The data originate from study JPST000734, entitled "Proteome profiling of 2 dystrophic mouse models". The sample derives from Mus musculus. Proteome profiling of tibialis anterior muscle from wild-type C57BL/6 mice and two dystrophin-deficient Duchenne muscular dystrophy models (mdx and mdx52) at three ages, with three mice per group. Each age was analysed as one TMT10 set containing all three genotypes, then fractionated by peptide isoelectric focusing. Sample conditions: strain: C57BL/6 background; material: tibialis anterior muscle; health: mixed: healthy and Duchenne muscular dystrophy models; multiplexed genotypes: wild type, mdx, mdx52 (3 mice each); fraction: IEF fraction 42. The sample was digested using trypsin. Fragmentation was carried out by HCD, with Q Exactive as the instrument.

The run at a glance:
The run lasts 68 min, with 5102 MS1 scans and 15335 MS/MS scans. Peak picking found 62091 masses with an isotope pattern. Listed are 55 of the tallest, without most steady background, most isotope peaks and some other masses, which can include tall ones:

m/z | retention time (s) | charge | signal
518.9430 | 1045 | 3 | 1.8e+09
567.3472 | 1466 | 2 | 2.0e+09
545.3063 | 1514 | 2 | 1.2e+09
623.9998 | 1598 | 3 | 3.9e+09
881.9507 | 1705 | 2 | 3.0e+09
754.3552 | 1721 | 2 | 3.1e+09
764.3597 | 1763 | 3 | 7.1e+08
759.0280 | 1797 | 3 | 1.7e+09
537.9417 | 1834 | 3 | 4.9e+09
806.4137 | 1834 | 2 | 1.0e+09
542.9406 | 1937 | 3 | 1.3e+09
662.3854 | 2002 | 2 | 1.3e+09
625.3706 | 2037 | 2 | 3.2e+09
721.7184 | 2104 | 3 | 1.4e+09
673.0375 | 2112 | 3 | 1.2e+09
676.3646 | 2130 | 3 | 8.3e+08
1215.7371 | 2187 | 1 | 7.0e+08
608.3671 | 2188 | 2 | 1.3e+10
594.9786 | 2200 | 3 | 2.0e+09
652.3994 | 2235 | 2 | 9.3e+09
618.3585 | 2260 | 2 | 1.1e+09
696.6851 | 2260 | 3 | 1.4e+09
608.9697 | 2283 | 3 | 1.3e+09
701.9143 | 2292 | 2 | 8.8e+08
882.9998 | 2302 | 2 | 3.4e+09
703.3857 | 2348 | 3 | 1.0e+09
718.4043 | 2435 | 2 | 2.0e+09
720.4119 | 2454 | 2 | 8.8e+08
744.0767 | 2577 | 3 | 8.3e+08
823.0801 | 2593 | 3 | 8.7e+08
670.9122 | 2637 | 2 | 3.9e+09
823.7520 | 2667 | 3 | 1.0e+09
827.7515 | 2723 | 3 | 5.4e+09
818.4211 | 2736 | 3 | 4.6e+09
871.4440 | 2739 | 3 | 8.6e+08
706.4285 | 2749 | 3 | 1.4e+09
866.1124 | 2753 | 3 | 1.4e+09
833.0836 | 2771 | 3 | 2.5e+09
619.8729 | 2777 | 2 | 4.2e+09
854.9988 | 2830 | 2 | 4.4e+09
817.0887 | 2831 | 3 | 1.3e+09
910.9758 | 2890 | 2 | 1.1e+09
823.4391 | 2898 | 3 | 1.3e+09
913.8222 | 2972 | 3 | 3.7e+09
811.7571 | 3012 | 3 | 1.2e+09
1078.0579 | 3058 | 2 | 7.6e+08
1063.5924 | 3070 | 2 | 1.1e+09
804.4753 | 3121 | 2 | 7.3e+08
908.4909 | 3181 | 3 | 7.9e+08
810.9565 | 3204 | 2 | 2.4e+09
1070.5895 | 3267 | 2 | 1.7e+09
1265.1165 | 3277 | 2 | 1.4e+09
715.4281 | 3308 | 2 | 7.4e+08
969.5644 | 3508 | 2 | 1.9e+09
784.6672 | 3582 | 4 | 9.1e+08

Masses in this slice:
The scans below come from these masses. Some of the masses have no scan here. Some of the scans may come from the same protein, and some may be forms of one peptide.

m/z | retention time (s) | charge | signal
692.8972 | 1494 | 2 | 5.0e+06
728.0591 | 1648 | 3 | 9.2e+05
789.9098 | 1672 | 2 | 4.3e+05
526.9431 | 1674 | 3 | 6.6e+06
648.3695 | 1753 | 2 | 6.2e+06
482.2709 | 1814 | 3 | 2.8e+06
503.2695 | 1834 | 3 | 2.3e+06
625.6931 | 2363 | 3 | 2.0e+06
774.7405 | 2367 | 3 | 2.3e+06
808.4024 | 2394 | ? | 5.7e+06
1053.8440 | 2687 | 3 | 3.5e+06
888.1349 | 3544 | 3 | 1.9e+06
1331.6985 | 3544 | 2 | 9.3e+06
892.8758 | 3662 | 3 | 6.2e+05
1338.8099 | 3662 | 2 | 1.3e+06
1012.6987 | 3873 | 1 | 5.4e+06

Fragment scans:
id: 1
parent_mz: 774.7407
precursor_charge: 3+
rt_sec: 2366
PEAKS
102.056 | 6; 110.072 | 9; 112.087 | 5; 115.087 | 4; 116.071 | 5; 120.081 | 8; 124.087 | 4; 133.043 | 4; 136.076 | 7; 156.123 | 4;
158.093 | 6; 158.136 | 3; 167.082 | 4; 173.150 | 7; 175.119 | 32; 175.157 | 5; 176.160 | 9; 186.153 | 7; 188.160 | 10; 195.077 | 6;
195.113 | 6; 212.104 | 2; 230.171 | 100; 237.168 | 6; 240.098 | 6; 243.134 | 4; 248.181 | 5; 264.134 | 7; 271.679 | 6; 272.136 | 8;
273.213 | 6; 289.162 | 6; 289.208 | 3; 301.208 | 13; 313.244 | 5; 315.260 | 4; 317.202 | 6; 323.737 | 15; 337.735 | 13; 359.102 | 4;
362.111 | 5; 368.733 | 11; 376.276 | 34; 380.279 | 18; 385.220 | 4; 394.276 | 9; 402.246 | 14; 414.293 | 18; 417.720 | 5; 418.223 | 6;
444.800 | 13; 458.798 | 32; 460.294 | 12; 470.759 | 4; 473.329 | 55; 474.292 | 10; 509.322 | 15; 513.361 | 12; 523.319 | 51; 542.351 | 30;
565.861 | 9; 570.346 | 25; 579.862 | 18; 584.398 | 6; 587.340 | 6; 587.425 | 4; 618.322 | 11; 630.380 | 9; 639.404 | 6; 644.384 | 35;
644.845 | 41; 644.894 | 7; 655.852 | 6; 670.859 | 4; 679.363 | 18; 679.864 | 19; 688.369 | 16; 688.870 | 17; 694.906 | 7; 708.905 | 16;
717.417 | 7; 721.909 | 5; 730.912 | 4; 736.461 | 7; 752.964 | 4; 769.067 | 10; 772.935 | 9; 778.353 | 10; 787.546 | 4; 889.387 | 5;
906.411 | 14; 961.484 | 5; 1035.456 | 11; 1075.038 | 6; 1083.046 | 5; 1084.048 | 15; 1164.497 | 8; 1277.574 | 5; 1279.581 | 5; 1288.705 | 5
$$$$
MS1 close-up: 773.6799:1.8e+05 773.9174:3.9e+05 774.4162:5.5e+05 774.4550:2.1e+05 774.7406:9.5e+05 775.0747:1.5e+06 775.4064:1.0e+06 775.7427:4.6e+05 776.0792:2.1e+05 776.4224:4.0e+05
Proposed sequence: (tmt)-SK(tmt)IEELEEQC(cam)SEINR 99%
From: Homer protein homolog 2 (Homer2, Q9QWW1)
Identified fragments: tag ion = 230.17 | b5++ = 523.32 | b7++ = 644.38 | y1 = 175.12 | b4++ = 458.80 | b6++ = 579.86 | b8++ = 708.91 | y7 = 906.41 | y3 = 402.25 | b2++ = 337.74 | y8 = 1035.46 | y5 = 618.32 | y6 = 778.35 | precursor-NH3+++ = 769.07 | b9++ = 772.94 | b3++ = 394.28 | y2-NH3 = 272.14 | y9 = 1164.50 | E immonium = 102.06 | y2 = 289.16 | b1 = 317.20 | y1-NH3 = 158.09 | y7-NH3 = 889.39 | y10 = 1277.57 | R-NH3 immonium = 112.09 | C(cam) immonium = 133.04 | b3 = 787.55 | y3-NH3 = 385.22 | a1 = 289.21

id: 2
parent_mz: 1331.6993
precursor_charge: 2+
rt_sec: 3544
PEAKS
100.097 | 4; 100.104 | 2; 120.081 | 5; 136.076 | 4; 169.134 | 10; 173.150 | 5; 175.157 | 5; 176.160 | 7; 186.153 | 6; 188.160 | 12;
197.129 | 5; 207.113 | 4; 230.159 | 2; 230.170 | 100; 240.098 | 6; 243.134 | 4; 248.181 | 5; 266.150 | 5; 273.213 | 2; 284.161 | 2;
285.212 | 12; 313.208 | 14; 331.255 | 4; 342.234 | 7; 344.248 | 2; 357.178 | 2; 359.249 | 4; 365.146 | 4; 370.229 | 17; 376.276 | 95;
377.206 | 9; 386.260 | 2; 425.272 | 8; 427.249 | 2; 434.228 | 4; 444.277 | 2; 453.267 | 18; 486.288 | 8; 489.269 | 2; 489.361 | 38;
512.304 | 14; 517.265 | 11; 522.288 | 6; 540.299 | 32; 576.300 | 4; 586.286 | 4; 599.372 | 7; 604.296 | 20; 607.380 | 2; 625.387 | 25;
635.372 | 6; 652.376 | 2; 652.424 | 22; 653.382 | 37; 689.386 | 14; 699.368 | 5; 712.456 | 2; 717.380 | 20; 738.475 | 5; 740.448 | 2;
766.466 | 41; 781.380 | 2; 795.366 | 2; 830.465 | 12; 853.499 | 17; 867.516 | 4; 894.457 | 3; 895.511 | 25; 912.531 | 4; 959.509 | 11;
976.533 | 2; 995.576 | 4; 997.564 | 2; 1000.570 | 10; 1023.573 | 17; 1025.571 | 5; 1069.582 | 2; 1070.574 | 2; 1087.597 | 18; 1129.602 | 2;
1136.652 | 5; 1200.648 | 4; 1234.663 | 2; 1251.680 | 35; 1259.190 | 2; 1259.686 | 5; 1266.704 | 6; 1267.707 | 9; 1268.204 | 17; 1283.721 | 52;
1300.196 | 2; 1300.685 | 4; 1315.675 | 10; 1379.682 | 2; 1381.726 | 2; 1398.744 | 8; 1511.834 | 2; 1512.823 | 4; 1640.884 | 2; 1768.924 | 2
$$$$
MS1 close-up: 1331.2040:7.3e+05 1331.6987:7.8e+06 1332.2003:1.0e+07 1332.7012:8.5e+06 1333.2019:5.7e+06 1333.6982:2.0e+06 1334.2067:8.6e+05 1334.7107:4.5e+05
Proposed sequence: (tmt)-M(ox)GM(ox)SIIEQLDPVSFSNYLK(tmt) 99%
From: Protein MEMO1 (Memo1, Q91VH6)
Identified fragments: tag ion = 230.17 | y1 = 376.28 | y9 = 1283.72 | y4 = 766.47 | y2 = 489.36 | y3 = 652.42 | b5-CH4SO = 717.38 | b4-CH4SO = 604.30 | y7 = 1087.60 | b2-CH4SO = 370.23 | y5 = 853.50 | b6-CH4SO = 830.47 | b3-CH4SO = 517.27 | b7-CH4SO = 959.51 | b10-CH4SO = 1315.68 | y6 = 1000.57 | b1 = 377.21 | y10 = 1398.74 | y9-NH3 = 1266.70 | PVS-H2O internal = 266.15 | F immonium = 120.08 | Y immonium = 136.08 | SNY internal = 365.15 | b9-CH4SO = 1200.65 | y1-NH3 = 359.25 | b2 = 434.23 | b6 = 894.46 | b5 = 781.38 | PVS internal = 284.16 | y11 = 1511.83 | y13 = 1768.92 | b10 = 1379.68 | y7-NH3 = 1070.57 | y10-NH3 = 1381.73 | QLD internal = 357.18 | y7-H2O = 1069.58

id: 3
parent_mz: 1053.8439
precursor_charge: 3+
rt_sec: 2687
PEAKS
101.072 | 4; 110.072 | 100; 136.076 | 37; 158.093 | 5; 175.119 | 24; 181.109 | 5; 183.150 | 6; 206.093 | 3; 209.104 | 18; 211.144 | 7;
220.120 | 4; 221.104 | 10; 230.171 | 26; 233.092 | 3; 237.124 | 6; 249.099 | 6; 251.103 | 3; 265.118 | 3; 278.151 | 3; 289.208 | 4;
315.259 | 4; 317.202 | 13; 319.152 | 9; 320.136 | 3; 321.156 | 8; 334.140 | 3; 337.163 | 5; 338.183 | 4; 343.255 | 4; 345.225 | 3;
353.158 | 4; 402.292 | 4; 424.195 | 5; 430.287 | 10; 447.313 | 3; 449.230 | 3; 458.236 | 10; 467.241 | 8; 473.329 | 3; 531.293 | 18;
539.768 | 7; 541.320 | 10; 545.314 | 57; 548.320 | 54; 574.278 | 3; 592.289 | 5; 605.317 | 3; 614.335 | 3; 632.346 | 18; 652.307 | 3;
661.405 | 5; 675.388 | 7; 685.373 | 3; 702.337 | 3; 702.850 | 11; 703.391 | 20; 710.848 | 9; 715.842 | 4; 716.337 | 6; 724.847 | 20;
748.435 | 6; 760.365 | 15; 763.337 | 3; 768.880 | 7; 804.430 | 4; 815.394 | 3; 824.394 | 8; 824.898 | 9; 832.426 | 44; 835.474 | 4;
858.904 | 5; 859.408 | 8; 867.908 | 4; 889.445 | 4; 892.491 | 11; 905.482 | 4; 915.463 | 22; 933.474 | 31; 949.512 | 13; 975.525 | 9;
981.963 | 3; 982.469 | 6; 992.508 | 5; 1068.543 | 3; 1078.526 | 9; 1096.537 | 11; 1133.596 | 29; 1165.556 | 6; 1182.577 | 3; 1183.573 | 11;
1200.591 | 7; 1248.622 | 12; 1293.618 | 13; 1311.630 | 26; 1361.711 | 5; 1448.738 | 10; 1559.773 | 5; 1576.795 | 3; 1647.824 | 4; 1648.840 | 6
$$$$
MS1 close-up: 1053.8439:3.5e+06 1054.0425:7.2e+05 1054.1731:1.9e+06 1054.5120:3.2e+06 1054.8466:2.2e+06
Proposed sequence: (tmt)-SLDSAETYSQHAQSLDGTM(ox)GSSIPLYR 99%
From: Sorbin and SH3 domain-containing protein 2 (Sorbs2, Q3UTJ2)
Identified fragments: H immonium = 110.07 | b3 = 545.31 | y4 = 548.32 | b6 = 832.43 | Y immonium = 136.08 | b7 = 933.47 | y11-CH4SO = 1133.60 | tag ion = 230.17 | b10 = 1311.63 | y1 = 175.12 | b7-H2O = 915.46 | b11++ = 724.85 | b4 = 632.35 | y4-NH3 = 531.29 | HA internal = 209.10 | b12++ = 760.37 | b1 = 317.20 | b10-H2O = 1293.62 | y12-CH4SO = 1248.62 | b9 = 1183.57 | b8 = 1096.54 | y8 = 892.49 | y14-CH4SO = 1448.74 | b2 = 430.29 | b13++ iso1 = 824.90 | b8-H2O = 1078.53 | y9-CH4SO = 975.53 | y2-NH3 = 321.16 | b14-H2O++ iso1 = 859.41 | b13++ = 824.39 | IP internal = 211.14 | b9-H2O = 1165.56 | IP-CO internal = 183.15 | b16++ iso1 = 982.47 | TY-CO internal = 237.12 | y6 = 748.44 | b11-NH3++ = 716.34 | HA-CO internal = 181.11 | QHA internal = 337.16 | y5 = 661.41 | b14-H2O++ = 858.90 | y13-CH4SO = 1361.71 | y1-NH3 = 158.09 | SQHA internal = 424.20 | a2 = 402.29 | a6 = 804.43 | b11-H2O++ = 715.84 | SQH internal = 353.16 | a1 = 289.21 | y2 = 338.18 | b14++ = 867.91 | y7 = 835.47 | a7 = 905.48 | Q immonium = 101.07 | TY internal = 265.12 | b5-H2O = 685.37 | b16++ = 981.96 | a8 = 1068.54 | b4-H2O = 614.34 | YS-H2O internal = 233.09 | y15-CH4SO = 1576.80 | b13-H2O++ = 815.39 | YS internal = 251.10

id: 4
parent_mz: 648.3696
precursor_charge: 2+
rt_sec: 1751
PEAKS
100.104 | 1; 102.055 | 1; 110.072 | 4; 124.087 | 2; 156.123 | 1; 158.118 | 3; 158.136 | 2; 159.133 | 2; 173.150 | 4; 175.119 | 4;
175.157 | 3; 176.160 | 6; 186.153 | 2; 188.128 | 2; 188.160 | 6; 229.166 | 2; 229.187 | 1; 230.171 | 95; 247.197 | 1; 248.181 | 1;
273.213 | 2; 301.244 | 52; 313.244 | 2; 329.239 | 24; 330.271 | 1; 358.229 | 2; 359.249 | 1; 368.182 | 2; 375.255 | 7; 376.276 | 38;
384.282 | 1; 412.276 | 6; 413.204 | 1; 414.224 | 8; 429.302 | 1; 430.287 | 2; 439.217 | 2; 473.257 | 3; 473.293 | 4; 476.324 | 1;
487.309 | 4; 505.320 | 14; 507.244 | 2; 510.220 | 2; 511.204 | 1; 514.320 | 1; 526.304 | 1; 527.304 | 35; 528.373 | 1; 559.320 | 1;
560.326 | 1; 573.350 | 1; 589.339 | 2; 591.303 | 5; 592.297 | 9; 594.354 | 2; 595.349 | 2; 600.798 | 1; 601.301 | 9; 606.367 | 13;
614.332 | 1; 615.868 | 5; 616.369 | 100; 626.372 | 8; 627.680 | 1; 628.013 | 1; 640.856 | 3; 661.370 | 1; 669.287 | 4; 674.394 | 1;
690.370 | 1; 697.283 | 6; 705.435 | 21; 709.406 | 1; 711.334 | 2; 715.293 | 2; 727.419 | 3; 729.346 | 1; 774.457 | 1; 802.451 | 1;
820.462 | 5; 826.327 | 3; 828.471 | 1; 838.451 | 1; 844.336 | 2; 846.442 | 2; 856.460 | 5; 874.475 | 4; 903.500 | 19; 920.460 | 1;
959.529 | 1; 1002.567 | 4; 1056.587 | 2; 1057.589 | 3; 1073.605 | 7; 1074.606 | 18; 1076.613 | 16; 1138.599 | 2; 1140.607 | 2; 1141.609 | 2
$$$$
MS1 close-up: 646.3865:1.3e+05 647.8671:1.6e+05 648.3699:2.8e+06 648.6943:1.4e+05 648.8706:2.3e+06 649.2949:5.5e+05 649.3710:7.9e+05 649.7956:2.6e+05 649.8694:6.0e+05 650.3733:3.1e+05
Proposed sequence: (tmt)-VM(ox)DVTEK(tmt) 99%
From: Filamin-A-interacting protein 1 (Filip1, Q9CS72)
Identified fragments: precursor-CH4SO++ = 616.37 | tag ion = 230.17 | a1 = 301.24 | y1 = 376.28 | b3-CH4SO = 527.30 | b1 = 329.24 | y4 = 705.44 | y6-CH4SO = 903.50 | y2 = 505.32 | y3 = 606.37 | b4-CH4SO = 626.37 | b2-CH4SO = 412.28 | b3 = 591.30 | y5 = 820.46 | b6-CH4SO = 856.46 | y2-H2O = 487.31 | b5-CH4SO = 727.42 | y3-NH3 = 589.34 | y5-H2O = 802.45 | b6 = 920.46 | y1-NH3 = 359.25 | E immonium = 102.06 | b4 = 690.37

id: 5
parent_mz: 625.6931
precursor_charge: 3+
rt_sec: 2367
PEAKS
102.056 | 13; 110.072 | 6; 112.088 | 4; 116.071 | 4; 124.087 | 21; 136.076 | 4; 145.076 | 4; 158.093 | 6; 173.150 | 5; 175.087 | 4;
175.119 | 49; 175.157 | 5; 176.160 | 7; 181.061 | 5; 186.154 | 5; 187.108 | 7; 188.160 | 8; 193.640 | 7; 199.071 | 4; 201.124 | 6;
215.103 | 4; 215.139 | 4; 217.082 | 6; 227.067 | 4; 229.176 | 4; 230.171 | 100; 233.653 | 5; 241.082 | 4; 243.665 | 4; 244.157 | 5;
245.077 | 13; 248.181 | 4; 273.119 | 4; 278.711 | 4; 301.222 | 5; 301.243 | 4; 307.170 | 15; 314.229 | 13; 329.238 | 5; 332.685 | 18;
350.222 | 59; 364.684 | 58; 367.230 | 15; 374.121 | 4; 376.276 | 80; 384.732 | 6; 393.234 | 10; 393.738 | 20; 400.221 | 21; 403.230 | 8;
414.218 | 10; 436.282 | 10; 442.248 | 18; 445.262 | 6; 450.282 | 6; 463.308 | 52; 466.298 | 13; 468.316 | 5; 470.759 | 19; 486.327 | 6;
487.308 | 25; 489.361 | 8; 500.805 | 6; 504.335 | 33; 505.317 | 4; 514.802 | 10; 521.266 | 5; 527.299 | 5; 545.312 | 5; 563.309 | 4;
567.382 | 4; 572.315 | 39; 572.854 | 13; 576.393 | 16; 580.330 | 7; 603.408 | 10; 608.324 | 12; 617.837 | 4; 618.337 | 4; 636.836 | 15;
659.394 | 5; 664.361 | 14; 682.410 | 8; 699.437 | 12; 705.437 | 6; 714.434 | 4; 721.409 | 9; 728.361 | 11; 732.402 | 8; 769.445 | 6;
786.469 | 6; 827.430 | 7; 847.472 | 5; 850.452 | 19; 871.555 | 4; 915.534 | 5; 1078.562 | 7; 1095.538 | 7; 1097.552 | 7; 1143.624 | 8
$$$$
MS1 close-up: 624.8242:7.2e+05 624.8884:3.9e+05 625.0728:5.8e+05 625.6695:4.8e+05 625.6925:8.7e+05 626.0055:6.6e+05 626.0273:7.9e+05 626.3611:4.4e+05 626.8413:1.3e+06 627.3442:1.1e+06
Proposed sequence: (tmt)-RVVDSIEDEVQK(tmt) 99%
From: Phenylalanine--tRNA ligase alpha subunit (Farsa, Q8C0C7)
Identified fragments: tag ion = 230.17 | y1 = 376.28 | b4++ = 350.22 | b8++ = 572.32 | y2 = 504.34 | y2-NH3 = 487.31 | b5++ = 393.74 | b9++ = 636.84 | E immonium = 102.06 | b4 = 699.44 | b7++ = 514.80 | y3 = 603.41 | b8 = 1143.62 | b4-NH3 = 682.41 | b1++ = 193.64 | b5-NH3 = 769.45 | b6++ = 450.28 | b5 = 786.47 | y2-H2O = 486.33 | b5-H2O++ = 384.73 | b2-NH3 = 468.32 | y2-NH3++ = 244.16 | y5 = 847.47 | b8-H2O++ = 563.31 | R-NH3 immonium = 112.09 | EDE internal = 374.12 | y4-H2O = 714.43 | b3-NH3 = 567.38

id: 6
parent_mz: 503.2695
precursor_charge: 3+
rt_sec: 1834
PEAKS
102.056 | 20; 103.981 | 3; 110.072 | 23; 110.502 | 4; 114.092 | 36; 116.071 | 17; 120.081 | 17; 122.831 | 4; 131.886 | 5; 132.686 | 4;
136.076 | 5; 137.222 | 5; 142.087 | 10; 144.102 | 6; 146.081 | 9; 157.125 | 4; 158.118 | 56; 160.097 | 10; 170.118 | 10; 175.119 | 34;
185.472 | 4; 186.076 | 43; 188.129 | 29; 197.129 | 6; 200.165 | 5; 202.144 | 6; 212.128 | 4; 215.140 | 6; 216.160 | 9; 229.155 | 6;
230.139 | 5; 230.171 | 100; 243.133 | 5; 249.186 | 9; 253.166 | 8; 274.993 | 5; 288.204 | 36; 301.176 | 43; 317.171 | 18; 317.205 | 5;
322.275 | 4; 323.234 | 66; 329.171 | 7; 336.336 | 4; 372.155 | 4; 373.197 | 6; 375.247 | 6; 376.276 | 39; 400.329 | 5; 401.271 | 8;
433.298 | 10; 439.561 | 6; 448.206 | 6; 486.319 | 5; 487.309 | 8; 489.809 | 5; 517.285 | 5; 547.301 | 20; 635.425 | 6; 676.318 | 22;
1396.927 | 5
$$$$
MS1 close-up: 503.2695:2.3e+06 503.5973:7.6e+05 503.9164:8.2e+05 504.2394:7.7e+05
Proposed sequence: no peptide assigned

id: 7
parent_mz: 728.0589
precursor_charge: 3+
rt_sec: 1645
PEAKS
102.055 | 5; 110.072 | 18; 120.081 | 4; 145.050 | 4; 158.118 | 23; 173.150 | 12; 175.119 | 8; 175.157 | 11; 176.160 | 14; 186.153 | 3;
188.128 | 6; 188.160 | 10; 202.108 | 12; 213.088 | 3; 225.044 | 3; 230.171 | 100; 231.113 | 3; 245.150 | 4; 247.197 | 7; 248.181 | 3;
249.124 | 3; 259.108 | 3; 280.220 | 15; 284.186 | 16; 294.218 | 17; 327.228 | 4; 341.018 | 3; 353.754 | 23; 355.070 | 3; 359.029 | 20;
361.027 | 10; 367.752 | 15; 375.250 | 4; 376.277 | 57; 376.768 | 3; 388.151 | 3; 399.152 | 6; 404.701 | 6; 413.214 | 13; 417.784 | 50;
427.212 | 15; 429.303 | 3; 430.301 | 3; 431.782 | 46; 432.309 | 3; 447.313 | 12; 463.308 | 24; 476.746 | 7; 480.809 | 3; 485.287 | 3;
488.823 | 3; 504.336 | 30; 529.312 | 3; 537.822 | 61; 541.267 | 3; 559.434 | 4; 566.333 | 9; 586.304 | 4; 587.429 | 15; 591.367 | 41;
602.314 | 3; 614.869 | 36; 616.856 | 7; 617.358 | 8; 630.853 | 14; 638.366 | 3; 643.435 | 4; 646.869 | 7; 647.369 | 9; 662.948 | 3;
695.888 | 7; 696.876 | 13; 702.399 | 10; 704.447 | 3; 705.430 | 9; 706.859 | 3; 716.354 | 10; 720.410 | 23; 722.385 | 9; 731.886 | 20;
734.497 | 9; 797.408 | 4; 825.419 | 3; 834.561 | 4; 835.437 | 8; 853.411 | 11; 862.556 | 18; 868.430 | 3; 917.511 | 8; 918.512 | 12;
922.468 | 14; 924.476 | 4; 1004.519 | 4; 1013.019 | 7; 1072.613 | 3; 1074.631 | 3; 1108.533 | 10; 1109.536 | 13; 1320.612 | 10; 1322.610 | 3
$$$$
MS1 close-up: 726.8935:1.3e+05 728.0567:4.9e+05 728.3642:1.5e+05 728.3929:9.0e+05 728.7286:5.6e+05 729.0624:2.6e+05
Proposed sequence: (tmt)-K(tmt)FQPDGESDESGAK(tmt) 99%
From: Pumilio homolog 3 (Pum3, Q8BKS9)
Identified fragments: tag ion = 230.17 | b5++ = 537.82 | y1 = 376.28 | b3++ = 431.78 | y4 = 591.37 | y3 = 504.34 | y5 = 720.41 | b9++ = 731.89 | b3 = 862.56 | b1++ = 294.22 | b1 = 587.43 | b2++ = 367.75 | y7 = 922.47 | b7++ = 630.85 | y9 iso1 = 1109.54 | y2 = 447.31 | y5-H2O = 702.40 | y11 = 1320.61 | y9 = 1108.53 | precursor-NH3+++ = 722.39 | b2 = 734.50 | b6++ = 566.33 | y6 = 835.44 | PDGE internal = 399.15 | E immonium = 102.06 | a1 = 559.43 | a3 = 834.56 | F immonium = 120.08 | b5 = 1074.63 | b5-NH3++ = 529.31 | b12++ = 868.43 | y2-H2O = 429.30

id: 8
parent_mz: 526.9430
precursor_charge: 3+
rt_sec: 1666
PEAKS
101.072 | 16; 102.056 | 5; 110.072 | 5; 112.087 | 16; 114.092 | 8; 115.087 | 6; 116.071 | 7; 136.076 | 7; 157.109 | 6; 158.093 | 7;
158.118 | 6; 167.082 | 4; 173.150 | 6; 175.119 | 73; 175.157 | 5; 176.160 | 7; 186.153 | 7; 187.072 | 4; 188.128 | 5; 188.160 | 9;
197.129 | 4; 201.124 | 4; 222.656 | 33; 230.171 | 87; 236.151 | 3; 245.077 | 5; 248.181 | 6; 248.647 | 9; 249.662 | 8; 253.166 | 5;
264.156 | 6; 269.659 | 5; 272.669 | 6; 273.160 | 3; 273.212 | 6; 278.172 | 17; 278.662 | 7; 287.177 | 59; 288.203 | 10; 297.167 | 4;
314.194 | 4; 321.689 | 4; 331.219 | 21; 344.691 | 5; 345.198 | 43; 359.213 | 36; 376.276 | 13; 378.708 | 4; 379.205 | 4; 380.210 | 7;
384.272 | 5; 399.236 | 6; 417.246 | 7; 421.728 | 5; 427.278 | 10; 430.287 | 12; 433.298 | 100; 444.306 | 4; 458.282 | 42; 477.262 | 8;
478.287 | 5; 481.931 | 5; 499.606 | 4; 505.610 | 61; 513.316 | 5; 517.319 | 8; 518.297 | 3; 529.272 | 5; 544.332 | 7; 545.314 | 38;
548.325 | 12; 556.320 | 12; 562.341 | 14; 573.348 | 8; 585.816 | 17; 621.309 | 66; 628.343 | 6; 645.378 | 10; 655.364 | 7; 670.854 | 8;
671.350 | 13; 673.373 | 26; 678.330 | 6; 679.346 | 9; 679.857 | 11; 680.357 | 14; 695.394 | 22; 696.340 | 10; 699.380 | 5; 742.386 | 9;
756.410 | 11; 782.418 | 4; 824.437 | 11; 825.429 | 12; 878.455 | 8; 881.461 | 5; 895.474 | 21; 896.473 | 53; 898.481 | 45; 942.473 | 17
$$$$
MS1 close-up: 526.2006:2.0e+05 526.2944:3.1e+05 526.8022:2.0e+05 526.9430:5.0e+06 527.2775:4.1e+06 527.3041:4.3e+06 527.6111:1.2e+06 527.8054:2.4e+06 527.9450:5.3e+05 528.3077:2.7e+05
Proposed sequence: (tmt)-DLSQM(ox)ADELRR 99%
From: N-terminal amino-acid N(alpha)-acetyltransferase NatA (Naa12, Q9CQX6)
Identified fragments: tag ion = 230.17 | y1 = 175.12 | precursor-CH4SO+++ = 505.61 | y4++ = 287.18 | b1 = 345.20 | b2 = 458.28 | b3 = 545.31 | y3++ = 222.66 | b4 = 673.37 | y2 = 331.22 | y4-H2O++ = 278.17 | b7-CH4SO = 942.47 | Q immonium = 101.07 | R-NH3 immonium = 112.09 | y5-NH3 = 671.35 | y4-NH3 = 556.32 | a2 = 430.29 | b5-CH4SO = 756.41 | a4 = 645.38 | y3-NH3 = 427.28 | y6-NH3 = 742.39 | a3 = 517.32 | y4 = 573.35 | b4-H2O = 655.36 | y1-NH3 = 158.09 | y4-NH3++ = 278.66 | y6++ = 380.21 | ELR internal = 399.24 | y1-H2O = 157.11 | E immonium = 102.06 | y5++ = 344.69 | y3 = 444.31 | y2-NH3 = 314.19

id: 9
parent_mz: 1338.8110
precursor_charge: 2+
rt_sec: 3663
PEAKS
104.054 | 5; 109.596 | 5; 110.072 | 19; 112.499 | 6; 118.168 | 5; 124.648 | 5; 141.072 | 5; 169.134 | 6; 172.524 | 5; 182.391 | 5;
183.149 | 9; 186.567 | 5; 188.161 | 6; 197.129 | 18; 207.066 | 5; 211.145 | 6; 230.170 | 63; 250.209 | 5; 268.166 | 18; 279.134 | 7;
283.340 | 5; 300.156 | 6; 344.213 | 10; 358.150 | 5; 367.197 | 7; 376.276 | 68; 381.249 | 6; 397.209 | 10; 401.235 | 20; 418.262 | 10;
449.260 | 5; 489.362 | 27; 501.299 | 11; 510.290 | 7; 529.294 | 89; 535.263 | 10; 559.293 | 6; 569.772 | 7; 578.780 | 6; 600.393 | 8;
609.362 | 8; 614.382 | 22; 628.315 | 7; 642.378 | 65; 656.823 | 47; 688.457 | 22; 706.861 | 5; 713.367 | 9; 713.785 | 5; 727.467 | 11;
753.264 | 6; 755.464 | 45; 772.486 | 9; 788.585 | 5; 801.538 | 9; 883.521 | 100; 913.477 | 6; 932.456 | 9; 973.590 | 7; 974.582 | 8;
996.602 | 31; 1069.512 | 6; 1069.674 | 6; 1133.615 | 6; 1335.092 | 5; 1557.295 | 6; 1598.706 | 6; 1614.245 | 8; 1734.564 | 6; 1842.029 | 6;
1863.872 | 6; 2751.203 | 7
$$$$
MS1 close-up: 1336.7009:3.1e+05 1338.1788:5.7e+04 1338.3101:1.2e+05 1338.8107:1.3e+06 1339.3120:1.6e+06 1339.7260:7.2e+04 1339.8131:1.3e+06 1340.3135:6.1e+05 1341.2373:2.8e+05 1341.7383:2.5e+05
Proposed sequence: (tmt)-NGQLIQLPVAEIVVGDIAQIK(tmt) 99%
From: Plasma membrane calcium-transporting ATPase 4 (Atp2b4, Q6Q477)
Identified fragments: b6 = 883.52 | b3 = 529.29 | y1 = 376.28 | b4 = 642.38 | tag ion = 230.17 | b5 = 755.46 | b7 = 996.60 | y2 = 489.36 | a4 = 614.38 | y4 = 688.46 | b2 = 401.24 | PV internal = 197.13 | PVA internal = 268.17 | a5 = 727.47 | a3 = 501.30 | b1 = 344.21 | PVAE internal = 397.21 | y5 = 801.54 | LP-CO internal = 183.15 | PVAEIV internal = 609.36 | y3-NH3 = 600.39 | PVAEI internal = 510.29 | y7 = 973.59 | VAE internal = 300.16 | LPVA internal = 381.25 | PV-CO internal = 169.13 | LP internal = 211.15

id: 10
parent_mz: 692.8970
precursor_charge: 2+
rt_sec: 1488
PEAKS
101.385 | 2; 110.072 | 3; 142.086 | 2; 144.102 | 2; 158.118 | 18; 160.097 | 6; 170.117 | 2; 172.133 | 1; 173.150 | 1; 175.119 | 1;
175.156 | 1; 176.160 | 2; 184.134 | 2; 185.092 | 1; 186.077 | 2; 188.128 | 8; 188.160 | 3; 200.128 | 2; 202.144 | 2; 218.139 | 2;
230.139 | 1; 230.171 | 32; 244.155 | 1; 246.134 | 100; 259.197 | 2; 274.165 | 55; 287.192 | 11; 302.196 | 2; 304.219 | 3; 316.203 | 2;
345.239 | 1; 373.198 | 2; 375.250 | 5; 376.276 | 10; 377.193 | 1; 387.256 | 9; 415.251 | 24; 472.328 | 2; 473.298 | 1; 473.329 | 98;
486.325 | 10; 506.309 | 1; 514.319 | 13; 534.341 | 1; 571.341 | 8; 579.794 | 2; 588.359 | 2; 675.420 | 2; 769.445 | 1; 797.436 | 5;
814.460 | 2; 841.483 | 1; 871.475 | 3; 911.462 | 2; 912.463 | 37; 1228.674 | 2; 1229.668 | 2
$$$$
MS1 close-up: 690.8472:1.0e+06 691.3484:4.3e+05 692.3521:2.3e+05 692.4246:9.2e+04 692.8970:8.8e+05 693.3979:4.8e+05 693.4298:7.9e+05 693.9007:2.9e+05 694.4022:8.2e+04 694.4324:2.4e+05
Proposed sequence: (tmt)-GQVGPEDPK(tmt) 99%
From: Opioid growth factor receptor (Ogfr, Q99PG2)
Identified fragments: y2 = 473.33 | b7 = 912.46 | tag ion = 230.17 | b2 = 415.25 | b3 = 514.32 | b1 = 287.19 | a3 = 486.33 | y1 = 376.28 | a2 = 387.26 | b4 = 571.34 | b6 = 797.44 | y6 = 871.48 | a1 = 259.20 | y5 = 814.46 | y3 = 588.36 | a6 = 769.45

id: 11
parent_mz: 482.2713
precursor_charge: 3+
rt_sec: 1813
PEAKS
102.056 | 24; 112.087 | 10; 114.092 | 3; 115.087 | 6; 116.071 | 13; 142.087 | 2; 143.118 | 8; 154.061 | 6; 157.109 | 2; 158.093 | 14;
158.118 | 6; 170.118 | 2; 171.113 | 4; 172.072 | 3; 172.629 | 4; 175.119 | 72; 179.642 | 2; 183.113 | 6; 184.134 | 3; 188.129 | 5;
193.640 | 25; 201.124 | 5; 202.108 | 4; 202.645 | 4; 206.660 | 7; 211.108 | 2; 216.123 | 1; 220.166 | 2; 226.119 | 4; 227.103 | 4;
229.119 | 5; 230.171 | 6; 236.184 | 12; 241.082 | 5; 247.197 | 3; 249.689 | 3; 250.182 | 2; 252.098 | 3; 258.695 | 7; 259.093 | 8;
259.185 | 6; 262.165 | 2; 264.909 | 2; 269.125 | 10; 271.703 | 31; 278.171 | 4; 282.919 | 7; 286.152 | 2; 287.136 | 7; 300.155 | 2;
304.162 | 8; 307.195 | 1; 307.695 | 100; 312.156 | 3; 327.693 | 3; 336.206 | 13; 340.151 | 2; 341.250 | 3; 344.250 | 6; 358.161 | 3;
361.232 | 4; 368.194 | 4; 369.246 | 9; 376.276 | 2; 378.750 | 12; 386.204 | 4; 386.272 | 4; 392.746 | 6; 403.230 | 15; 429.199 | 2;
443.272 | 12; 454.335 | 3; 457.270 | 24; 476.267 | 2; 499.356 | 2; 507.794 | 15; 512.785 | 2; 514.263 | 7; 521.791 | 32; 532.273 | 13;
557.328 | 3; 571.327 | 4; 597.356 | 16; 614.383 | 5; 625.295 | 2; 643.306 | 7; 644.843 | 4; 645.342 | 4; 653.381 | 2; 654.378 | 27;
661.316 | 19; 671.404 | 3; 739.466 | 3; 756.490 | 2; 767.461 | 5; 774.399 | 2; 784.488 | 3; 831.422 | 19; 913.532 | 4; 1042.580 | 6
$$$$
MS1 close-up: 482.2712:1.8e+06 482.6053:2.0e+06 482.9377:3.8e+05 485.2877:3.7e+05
Proposed sequence: (tmt)-RLDGIEEVER 99%
From: Filamin-A-interacting protein 1 (Filip1, Q9CS72)
Identified fragments: b3++ = 307.70 | y1 = 175.12 | b7++ = 521.79 | b4-NH3 = 654.38 | b1++ = 193.64 | b6++ = 457.27 | E immonium = 102.06 | y7 = 831.42 | y5 = 661.32 | b3-NH3 = 597.36 | y3 = 403.23 | y1-NH3 = 158.09 | b4++ = 336.21 | y4 = 532.27 | R-NH3 immonium = 112.09 | y2 = 304.16 | EE internal = 259.09 | GI-CO internal = 143.12 | y4-H2O = 514.26 | y5-H2O = 643.31 | y2-NH3 = 287.14 | b5++ = 392.75 | tag ion = 230.17 | b7 = 1042.58 | EE-H2O internal = 241.08 | b3 = 614.38 | LD internal = 229.12 | LD-CO internal = 201.12 | b5-NH3 = 767.46 | b6 = 913.53 | b8++ = 571.33 | b1 = 386.27 | GI internal = 171.11 | y3-NH3 = 386.20 | b4-NH3++ = 327.69 | b4 = 671.40 | b5 = 784.49 | EEV internal = 358.16 | b7-H2O++ = 512.79 | GIEE internal = 429.20 | EEV-H2O internal = 340.15 | b2 = 499.36 | b2++ = 250.18 | y1-H2O = 157.11 | y6 = 774.40 | a5 = 756.49 | GIE internal = 300.16 | precursor-H2O+++ = 476.27 | y2-H2O = 286.15

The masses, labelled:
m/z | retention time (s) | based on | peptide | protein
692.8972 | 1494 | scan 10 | (tmt)-GQVGPEDPK(tmt) | Ogfr
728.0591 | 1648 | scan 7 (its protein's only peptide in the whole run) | (tmt)-K(tmt)FQPDGESDESGAK(tmt) | Pum3 (rests on one peptide)
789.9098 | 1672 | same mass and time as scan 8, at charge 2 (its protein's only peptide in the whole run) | (tmt)-DLSQM(ox)ADELRR | Naa12 (rests on one peptide)
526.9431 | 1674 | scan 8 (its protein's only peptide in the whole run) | (tmt)-DLSQM(ox)ADELRR | Naa12 (rests on one peptide)
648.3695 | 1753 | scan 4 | (tmt)-VM(ox)DVTEK(tmt) | Filip1
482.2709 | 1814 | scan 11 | (tmt)-RLDGIEEVER | Filip1
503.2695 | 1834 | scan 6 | unassigned | -
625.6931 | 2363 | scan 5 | (tmt)-RVVDSIEDEVQK(tmt) | Farsa
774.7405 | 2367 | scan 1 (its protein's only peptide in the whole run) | (tmt)-SK(tmt)IEELEEQC(cam)SEINR | Homer2 (rests on one peptide)
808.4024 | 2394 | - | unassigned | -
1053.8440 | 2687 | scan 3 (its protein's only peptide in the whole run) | (tmt)-SLDSAETYSQHAQSLDGTM(ox)GSSIPLYR | Sorbs2 (rests on one peptide)
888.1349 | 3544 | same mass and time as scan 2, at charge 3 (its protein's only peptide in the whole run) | (tmt)-M(ox)GM(ox)SIIEQLDPVSFSNYLK(tmt) | Memo1 (rests on one peptide)
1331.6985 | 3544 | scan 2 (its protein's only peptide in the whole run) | (tmt)-M(ox)GM(ox)SIIEQLDPVSFSNYLK(tmt) | Memo1 (rests on one peptide)
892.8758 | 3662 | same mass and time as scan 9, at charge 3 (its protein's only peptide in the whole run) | (tmt)-NGQLIQLPVAEIVVGDIAQIK(tmt) | Atp2b4 (rests on one peptide)
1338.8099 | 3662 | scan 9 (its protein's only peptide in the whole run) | (tmt)-NGQLIQLPVAEIVVGDIAQIK(tmt) | Atp2b4 (rests on one peptide)
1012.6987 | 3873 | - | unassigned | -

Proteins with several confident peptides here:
- Scans 4 and 11: 2 peptides of Filamin-A-interacting protein 1 (Filip1, Q9CS72). These scans cover residues 540-546 and 599-608 of its 1214 residues.